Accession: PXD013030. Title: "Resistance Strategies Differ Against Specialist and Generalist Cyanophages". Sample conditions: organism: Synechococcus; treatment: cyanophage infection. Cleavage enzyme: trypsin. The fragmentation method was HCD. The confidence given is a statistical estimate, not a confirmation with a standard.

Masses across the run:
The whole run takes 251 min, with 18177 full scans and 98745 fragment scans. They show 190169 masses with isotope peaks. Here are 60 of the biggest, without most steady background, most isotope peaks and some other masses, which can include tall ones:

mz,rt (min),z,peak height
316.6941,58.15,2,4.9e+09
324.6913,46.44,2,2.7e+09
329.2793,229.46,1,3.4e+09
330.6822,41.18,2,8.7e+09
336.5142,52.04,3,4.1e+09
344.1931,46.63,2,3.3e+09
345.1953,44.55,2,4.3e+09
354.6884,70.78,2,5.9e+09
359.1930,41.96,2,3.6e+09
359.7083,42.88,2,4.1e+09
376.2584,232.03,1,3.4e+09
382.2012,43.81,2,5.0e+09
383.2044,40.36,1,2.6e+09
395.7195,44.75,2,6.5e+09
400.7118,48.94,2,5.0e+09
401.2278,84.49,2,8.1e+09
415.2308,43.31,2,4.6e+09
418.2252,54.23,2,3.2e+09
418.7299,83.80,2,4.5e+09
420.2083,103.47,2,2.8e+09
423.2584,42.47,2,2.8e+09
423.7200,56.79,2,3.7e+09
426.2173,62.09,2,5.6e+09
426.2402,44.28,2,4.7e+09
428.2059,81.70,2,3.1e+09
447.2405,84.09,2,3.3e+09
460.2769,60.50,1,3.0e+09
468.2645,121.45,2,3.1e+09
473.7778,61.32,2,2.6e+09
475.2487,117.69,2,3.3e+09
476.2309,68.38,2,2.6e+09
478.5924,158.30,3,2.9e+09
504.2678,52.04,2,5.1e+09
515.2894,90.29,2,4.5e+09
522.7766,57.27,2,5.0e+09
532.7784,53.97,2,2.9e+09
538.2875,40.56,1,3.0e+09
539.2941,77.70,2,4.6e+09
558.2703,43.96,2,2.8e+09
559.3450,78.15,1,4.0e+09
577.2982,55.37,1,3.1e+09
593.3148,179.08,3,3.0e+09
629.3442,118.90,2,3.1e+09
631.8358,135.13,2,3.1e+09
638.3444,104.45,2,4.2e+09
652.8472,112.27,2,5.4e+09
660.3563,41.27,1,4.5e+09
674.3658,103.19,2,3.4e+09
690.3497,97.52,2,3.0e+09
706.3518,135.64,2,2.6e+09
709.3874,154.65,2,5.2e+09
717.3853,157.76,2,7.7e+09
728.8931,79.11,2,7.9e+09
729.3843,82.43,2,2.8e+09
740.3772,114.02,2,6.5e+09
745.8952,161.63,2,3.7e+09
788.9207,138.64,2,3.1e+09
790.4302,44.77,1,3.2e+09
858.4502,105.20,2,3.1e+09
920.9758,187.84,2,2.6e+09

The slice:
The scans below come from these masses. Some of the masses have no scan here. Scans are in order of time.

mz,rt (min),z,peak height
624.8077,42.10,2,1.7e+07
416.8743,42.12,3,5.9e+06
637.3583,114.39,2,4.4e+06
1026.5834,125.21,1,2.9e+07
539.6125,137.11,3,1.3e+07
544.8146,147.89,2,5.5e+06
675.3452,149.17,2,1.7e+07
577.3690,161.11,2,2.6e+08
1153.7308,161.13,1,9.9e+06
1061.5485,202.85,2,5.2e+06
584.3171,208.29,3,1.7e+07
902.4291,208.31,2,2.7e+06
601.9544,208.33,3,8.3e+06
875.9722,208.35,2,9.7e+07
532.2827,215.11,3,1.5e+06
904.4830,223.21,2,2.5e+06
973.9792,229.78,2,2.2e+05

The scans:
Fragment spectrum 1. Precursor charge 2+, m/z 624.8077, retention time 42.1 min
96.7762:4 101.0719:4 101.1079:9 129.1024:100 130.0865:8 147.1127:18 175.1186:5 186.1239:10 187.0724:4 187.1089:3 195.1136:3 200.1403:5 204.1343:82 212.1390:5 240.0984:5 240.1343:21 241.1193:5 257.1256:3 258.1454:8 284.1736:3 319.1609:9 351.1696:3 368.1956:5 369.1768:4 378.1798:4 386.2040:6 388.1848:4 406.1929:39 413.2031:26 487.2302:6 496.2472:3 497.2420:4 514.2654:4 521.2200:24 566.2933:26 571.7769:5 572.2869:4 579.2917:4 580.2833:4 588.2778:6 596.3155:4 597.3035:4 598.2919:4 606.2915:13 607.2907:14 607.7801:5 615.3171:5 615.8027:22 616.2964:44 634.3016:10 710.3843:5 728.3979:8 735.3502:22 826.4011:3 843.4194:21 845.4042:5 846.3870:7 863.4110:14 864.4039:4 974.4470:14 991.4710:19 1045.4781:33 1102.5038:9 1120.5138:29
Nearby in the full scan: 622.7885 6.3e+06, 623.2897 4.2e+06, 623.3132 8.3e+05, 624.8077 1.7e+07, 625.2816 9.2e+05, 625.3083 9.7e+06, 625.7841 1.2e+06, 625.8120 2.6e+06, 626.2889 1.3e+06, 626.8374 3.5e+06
Fragment annotation:
147.11	y1
204.13	y2
319.16	y3
406.19	y4
521.22	y5
634.30	y6
735.35	y7
863.41	y8
991.47	y9
1120.51	y10
258.15	b2
386.20	b3
514.27	b4
615.32	b5
728.40	b6
843.42	b7
1045.48	b9
1102.50	b10
129.10	y1-H2O
130.09	y1-NH3
186.12	y2-H2O
187.11	y2-NH3
388.18	y4-H2O
845.40	y8-H2O
846.39	y8-NH3
974.45	y9-NH3
487.23	y9-H2O^2+
240.13	b2-H2O
241.12	b2-NH3
368.20	b3-H2O
369.18	b3-NH3
497.24	b4-NH3
597.30	b5-H2O
710.38	b6-H2O
826.40	b7-NH3
101.11	a1
615.80	p-H2O^2+
616.30	p-NH3^2+
257.13	int QQ
101.07	immonium Q
Peptide call: KEQQTIDSDGK 0.99

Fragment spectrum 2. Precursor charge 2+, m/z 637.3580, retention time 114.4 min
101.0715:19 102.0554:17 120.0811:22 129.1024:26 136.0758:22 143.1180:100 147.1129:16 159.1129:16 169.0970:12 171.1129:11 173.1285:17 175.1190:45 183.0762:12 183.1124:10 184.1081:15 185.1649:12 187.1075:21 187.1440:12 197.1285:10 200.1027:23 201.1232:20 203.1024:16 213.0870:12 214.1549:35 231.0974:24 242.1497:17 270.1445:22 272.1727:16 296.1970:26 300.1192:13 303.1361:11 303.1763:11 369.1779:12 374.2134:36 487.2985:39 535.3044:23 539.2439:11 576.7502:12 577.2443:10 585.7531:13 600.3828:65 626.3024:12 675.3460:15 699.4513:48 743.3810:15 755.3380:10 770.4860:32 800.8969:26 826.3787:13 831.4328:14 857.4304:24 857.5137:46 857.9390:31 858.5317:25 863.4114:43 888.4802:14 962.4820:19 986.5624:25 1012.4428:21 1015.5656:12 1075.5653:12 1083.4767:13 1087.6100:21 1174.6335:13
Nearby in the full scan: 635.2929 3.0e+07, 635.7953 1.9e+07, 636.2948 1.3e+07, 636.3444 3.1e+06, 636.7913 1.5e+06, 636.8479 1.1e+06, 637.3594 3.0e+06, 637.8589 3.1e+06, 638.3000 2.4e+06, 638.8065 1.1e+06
Fragment annotation:
175.12	y1
303.18	y2
374.21	y3
487.30	y4
600.38	y5
699.45	y6
770.49	y7
857.51	y8
986.56	y9
1087.61	y10
1174.63	y11
187.11	b2
535.30	y10-H2O^2+
169.10	b2-H2O
270.14	b3-H2O
159.11	a2
101.07	immonium Q
102.06	immonium E
Peptide call: VSTESAVLLAQR 0.99

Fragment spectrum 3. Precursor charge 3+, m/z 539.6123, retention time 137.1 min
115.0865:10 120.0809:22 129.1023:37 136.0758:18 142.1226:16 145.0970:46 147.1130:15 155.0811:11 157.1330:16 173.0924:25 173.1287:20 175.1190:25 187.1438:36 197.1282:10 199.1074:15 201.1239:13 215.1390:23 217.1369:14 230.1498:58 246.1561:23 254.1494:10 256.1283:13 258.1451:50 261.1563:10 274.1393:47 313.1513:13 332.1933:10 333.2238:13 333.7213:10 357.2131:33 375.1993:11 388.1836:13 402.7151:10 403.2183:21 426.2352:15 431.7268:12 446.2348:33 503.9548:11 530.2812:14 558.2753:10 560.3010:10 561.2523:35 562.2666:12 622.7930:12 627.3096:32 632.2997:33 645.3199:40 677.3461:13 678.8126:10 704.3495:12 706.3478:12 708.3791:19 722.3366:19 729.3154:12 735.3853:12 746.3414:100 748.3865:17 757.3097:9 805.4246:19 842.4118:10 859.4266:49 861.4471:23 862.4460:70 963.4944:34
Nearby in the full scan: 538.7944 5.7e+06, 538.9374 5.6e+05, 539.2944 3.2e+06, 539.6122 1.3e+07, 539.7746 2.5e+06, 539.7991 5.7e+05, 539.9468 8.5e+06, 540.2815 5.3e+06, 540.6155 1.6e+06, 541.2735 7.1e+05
Fragment annotation:
175.12	y1
246.16	y2
375.20	y3
446.23	y4
632.30	y6
746.34	y7
859.43	y8
258.15	b2
357.21	b3
645.32	b6
729.32	y7-NH3
426.24	b4-H2O
627.31	b6-H2O
230.15	a2
173.13	int SI-CO
201.12	int SI
388.18	int VSNS
Peptide call: (cam)-SIVSNSIINADAEAR 0.70

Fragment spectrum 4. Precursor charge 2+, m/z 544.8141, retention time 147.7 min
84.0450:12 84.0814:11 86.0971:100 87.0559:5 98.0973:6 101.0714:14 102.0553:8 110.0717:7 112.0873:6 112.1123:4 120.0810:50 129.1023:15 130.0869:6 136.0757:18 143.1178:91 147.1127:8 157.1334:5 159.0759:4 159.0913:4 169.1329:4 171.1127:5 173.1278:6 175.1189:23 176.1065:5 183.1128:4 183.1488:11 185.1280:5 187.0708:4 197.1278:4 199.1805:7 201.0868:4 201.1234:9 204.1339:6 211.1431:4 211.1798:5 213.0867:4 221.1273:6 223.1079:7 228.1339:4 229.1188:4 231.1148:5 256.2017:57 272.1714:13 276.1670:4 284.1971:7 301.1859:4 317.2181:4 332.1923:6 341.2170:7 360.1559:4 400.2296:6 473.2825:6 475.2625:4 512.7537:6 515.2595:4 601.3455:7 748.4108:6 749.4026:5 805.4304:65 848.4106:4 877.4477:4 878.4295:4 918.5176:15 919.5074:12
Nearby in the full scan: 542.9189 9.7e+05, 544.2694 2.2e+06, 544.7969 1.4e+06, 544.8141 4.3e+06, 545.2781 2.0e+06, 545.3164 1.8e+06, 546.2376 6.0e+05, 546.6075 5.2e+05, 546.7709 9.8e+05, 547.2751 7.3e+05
Fragment annotation:
175.12	y1
473.28	y4
601.35	y5
748.41	y6
805.43	y7
918.52	y8
171.11	b1
284.20	b2
341.22	b3
143.12	a1
256.20	a2
84.05	immonium Q-NH3
86.10	immonium L/I
101.07	immonium Q
112.09	immonium R-NH3
120.08	immonium F
Peptide call: (cam)-LLGFQGLQR 0.85

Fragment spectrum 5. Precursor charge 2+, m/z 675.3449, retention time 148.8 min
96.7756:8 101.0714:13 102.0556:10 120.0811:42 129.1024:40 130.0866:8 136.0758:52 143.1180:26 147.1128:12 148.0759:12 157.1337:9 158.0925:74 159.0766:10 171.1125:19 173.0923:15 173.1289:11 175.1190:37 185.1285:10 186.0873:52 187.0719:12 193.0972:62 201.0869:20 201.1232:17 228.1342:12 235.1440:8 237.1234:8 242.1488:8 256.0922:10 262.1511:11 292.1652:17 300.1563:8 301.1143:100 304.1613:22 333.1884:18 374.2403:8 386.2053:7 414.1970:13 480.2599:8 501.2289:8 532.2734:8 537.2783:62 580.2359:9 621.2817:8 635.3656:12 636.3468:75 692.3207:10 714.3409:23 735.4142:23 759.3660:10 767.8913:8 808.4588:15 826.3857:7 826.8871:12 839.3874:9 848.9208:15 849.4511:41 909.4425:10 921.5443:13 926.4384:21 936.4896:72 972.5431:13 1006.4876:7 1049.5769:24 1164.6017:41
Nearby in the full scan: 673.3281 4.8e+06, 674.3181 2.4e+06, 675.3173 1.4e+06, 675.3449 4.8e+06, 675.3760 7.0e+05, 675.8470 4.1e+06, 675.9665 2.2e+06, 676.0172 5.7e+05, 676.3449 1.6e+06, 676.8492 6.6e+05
Fragment annotation:
175.12	y1
262.15	y2
333.19	y3
480.26	y4
537.28	y5
636.35	y6
735.41	y7
849.45	y8
936.49	y9
1049.58	y10
1164.60	y11
186.09	b2
301.11	b3
414.20	b4
501.23	b5
714.34	b7
158.09	a2
386.21	a4
159.08	int AS
173.13	int LS-CO
187.07	int AD
201.12	int LS
300.16	int ADL
120.08	immonium F
Peptide call: (cam)-GADLSNVVGFASR 0.70

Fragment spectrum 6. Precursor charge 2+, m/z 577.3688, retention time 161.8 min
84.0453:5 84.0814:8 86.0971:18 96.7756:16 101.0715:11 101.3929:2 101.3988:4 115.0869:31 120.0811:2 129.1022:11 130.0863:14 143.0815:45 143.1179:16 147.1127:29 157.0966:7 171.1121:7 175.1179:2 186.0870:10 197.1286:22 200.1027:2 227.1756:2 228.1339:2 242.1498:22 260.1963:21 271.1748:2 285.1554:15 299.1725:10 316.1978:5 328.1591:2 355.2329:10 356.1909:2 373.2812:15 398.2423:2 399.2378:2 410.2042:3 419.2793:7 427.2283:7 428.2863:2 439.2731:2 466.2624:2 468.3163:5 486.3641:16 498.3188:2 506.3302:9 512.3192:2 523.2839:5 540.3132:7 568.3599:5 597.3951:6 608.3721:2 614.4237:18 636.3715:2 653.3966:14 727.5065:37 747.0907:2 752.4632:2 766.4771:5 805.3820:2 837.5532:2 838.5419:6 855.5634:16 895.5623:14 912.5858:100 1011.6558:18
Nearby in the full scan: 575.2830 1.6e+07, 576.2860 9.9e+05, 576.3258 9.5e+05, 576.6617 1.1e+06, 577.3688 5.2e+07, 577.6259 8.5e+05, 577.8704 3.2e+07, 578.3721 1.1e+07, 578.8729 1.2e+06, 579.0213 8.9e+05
Fragment annotation:
147.11	y1
260.20	y2
373.28	y3
486.36	y4
614.42	y5
727.51	y6
855.56	y7
428.29	y7^2+
912.59	y8
1011.66	y9
506.33	y9^2+
143.08	b2
242.15	b3
299.17	b4
427.23	b5
540.31	b6
129.10	y1-H2O
130.09	y1-NH3
597.40	y5-NH3
838.54	y7-NH3
895.56	y8-NH3
410.20	b5-NH3
523.28	b6-NH3
115.09	a2
271.17	a4
399.24	a5
512.32	a6
568.36	p-H2O^2+
143.12	int AV-CO
157.10	int VG
171.11	int AV
186.09	int GQ
227.18	int LL
228.13	int AVG
285.16	int VGQ
355.23	int LQL
356.19	int AVGQ
398.24	int VGQL
468.32	int LQLL
84.05	immonium Q-NH3
84.08	immonium K-NH3
86.10	immonium L/I
101.07	immonium Q
Peptide call: AAVGQLQLLIK 0.99

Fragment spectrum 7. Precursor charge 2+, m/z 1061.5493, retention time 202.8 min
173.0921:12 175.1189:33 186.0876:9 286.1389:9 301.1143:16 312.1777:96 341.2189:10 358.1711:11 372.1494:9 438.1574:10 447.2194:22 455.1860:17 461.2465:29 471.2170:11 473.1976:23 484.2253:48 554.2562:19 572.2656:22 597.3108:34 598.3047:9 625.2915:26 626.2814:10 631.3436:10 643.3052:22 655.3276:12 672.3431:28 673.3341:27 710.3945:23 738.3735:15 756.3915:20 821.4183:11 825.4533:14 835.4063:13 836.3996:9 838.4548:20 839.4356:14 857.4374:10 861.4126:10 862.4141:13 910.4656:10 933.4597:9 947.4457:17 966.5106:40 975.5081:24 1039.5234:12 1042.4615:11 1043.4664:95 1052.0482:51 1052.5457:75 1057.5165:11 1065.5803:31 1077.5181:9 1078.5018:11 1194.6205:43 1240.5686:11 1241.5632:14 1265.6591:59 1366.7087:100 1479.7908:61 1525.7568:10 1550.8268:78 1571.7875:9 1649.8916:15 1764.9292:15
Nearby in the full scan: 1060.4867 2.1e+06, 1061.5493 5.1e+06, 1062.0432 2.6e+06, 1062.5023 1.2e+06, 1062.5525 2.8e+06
Fragment annotation:
175.12	y1
312.18	y2
484.23	y4
597.31	y5
710.39	y6
838.45	y7
966.51	y8
1065.58	y9
1194.62	y10
1265.66	y11
1366.71	y12
1479.79	y13
1550.83	y14
1649.89	y15
825.45	y15^2+
1764.93	y16
975.51	y18^2+
173.09	b2
358.17	b4
473.20	b5
572.27	b6
643.31	b7
756.39	b8
857.44	b9
1057.52	b11
455.19	b5-H2O
554.26	b6-H2O
625.29	b7-H2O
626.28	b7-NH3
738.37	b8-H2O
910.47	b10-H2O
1052.55	p-H2O^2+
186.09	int GQ
286.14	int DVA
301.11	int GQD
372.15	int AGQD
Peptide call: TAGQDVALTAEVQQLLGDHR 0.99

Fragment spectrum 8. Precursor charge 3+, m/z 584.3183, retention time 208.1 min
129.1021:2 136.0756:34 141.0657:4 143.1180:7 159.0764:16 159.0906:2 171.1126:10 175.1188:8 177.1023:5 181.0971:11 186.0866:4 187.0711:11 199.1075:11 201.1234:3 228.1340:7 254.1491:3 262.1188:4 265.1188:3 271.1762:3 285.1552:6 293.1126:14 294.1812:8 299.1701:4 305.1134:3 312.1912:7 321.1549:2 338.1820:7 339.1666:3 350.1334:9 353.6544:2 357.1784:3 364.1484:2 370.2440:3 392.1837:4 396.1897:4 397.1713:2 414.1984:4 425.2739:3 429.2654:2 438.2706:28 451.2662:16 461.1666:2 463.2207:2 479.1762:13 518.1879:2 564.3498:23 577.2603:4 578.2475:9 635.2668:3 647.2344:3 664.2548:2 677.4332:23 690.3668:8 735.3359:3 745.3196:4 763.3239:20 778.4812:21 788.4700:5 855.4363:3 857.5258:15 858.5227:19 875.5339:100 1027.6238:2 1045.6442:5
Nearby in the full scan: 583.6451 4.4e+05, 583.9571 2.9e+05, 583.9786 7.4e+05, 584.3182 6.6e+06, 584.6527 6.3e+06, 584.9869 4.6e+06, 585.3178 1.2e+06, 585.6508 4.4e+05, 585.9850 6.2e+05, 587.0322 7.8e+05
Fragment annotation:
175.12	y1
338.18	y2
451.27	y3
564.35	y4
677.43	y5
778.48	y6
875.53	y7
438.27	y7^2+
1045.64	y9
187.07	b2
350.13	b3
479.18	b4
578.25	b5
763.32	b7
321.15	y2-NH3
857.53	y7-H2O
429.27	y7-H2O^2+
1027.62	y9-H2O
461.17	b4-H2O
745.32	b7-H2O
159.08	a2
143.12	int GI-CO
171.11	int GI
181.10	int PT-H2O
186.09	int QG
199.11	int PT
228.13	int VQ
265.12	int YE-CO
285.16	int VQG
293.11	int YE
294.18	int IPT-H2O
299.17	int QGI
312.19	int IPT
339.17	int EVQ-H2O
357.18	int EVQ
364.15	int AYE
392.18	int YEV
414.20	int EVQG
425.27	int IPTL
463.22	int AYEV
136.08	immonium Y
Peptide call: DAYEVQGIPTLILYR 0.99

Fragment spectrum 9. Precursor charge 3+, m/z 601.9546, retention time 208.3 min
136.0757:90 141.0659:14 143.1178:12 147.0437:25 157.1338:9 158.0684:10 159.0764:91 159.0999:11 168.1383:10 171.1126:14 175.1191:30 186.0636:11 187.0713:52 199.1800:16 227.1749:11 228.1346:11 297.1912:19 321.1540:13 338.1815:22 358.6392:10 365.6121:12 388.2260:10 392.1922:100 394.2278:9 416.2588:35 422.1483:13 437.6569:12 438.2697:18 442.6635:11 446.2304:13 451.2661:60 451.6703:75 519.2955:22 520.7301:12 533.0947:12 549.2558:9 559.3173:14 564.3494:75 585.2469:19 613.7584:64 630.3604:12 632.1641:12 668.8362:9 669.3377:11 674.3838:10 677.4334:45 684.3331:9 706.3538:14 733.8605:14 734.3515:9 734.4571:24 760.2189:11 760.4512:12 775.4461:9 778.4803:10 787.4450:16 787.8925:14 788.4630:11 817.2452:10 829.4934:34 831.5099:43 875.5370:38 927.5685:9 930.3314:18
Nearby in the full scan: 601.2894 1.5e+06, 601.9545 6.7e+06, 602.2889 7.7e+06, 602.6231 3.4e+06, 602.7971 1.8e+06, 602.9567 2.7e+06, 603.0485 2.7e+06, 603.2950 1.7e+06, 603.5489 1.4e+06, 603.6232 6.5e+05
Against scan 8, this peptide measures about 52.91 Da heavier. Recurring here: scan 8's y1, y2, y3, y4, y5, y6, y7 and y7^2+.
Fragment annotation:
175.12	y1
338.18	y2
451.27	y3
564.35	y4
677.43	y5
778.48	y6
875.54	y7
438.27	y7^2+
187.07	b2
321.15	y2-NH3
159.08	a2
136.08	immonium Y
Peptide call: DAYEVQGIPTLILYR with an iron(III) ion in place of three protons (+52.911 Da); the site is not settled 0.90

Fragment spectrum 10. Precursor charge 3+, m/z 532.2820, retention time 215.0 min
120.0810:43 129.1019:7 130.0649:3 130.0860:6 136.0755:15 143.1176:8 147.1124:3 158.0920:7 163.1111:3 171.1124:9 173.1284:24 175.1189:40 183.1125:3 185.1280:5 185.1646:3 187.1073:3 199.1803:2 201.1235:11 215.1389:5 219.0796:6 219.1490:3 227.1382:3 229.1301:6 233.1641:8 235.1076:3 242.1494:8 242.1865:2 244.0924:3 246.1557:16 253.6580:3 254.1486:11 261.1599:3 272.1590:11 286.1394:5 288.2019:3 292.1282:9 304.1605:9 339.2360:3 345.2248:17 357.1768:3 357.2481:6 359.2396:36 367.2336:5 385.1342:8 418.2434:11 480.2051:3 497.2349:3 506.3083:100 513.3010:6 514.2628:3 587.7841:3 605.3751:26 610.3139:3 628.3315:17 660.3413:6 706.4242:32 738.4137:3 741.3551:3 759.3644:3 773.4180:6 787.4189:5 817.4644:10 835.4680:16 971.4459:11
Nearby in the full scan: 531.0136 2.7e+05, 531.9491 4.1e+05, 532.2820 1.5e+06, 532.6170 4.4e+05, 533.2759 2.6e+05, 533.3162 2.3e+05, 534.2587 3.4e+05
Fragment annotation:
175.12	y1
246.16	y2
359.24	y3
506.31	y4
253.66	y4^2+
605.38	y5
706.42	y6
835.47	y7
171.11	b2
272.16	b3
513.30	b5
628.33	b6
759.36	b7
158.09	y1-NH3
229.13	y2-NH3
817.46	y7-H2O
254.15	b3-H2O
367.23	b4-H2O
610.31	b6-H2O
741.36	b7-H2O
971.45	b9-H2O
143.12	a2
173.13	int TV-CO
183.11	int TV-H2O
185.13	int LA
201.12	int TV
215.14	int TL
233.16	int FL-CO
242.15	int LQ
244.09	int QD
261.16	int FL
357.18	int LQD
120.08	immonium F
Peptide call: LGTLQDMETVFLAR with an M+1 precursor 0.99

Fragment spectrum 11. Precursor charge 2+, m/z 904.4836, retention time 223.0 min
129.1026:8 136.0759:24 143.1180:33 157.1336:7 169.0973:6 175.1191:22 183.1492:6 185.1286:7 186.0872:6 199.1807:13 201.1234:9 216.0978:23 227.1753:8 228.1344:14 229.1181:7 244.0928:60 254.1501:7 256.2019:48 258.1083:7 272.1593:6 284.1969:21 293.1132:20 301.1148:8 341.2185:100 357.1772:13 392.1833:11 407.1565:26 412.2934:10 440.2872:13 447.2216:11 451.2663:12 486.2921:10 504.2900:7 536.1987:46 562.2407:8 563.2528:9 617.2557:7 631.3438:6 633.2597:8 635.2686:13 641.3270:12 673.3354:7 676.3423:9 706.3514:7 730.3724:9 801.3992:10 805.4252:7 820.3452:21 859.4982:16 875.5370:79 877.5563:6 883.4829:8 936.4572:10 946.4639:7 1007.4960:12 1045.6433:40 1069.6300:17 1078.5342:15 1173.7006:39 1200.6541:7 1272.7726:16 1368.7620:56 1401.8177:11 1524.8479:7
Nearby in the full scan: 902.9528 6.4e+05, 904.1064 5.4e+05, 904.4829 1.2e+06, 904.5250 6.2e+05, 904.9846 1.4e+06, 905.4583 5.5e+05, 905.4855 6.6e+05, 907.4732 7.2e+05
Against scan 8, the neutral mass is about 57.02 Da heavier. The peaks in common include scan 8's y1, y3, y7 and y9. Moved by the same mass: that scan's b2 to 244.09, b3 to 407.16, b4 to 536.20, b5 to 635.27, b7 to 820.35.
Fragment annotation:
175.12	y1
451.27	y3
875.54	y7
1045.64	y9
1173.70	y10
1272.77	y11
1401.82	y12
244.09	b2
407.16	b3
536.20	b4
635.27	b5
820.35	b7
617.26	b5-H2O
216.10	a2
186.09	int QG
199.18	int LI-CO
201.12	int EV-CO
227.18	int LI
228.13	int VQ
229.12	int EV
293.11	int YE
357.18	int EVQ
392.18	int YEV
136.08	immonium Y
Peptide call: (cam)-DAYEVQGIPTLILYR 0.65; D(cam)AYEVQGIPTLILYR 0.10

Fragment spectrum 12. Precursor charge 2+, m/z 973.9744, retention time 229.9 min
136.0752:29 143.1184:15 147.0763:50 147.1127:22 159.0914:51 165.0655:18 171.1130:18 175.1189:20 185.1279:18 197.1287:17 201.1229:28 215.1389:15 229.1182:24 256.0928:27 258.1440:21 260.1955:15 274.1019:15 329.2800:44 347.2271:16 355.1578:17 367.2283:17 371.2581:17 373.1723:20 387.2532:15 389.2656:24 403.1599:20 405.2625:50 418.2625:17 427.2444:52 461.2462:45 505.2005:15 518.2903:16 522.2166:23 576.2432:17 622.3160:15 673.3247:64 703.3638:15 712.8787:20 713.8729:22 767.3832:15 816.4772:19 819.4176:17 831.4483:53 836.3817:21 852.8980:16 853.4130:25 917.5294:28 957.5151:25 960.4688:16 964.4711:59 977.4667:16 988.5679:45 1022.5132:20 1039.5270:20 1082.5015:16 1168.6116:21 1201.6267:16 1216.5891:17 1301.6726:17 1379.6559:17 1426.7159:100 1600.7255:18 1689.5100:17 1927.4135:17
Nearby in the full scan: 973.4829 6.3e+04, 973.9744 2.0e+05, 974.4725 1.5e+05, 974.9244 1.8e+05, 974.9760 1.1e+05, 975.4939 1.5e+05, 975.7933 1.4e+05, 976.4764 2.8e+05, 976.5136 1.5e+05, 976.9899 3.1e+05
Fragment annotation: -
Peptide call: no confident match

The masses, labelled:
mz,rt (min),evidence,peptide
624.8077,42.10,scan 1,KEQQTIDSDGK
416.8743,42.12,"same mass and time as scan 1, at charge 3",KEQQTIDSDGK
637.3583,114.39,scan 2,VSTESAVLLAQR
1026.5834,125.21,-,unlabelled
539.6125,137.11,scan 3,(cam)-SIVSNSIINADAEAR (uncertain)
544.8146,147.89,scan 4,(cam)-LLGFQGLQR
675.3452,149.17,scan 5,(cam)-GADLSNVVGFASR (uncertain)
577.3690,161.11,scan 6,AAVGQLQLLIK
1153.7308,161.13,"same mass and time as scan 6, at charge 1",AAVGQLQLLIK
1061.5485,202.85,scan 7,TAGQDVALTAEVQQLLGDHR
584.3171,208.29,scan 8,DAYEVQGIPTLILYR
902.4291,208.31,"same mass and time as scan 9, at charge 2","DAYEVQGIPTLILYR and an iron(III) ion in place of three protons (+52.911 Da), position not fixed by the fragments"
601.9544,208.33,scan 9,"DAYEVQGIPTLILYR, carrying an iron(III) ion in place of three protons (+52.911 Da) at an undetermined site"
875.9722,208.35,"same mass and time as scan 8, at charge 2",DAYEVQGIPTLILYR
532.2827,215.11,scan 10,LGTLQDMETVFLAR with an M+1 precursor
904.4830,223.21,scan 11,(cam)-DAYEVQGIPTLILYR (uncertain)
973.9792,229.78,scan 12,unlabelled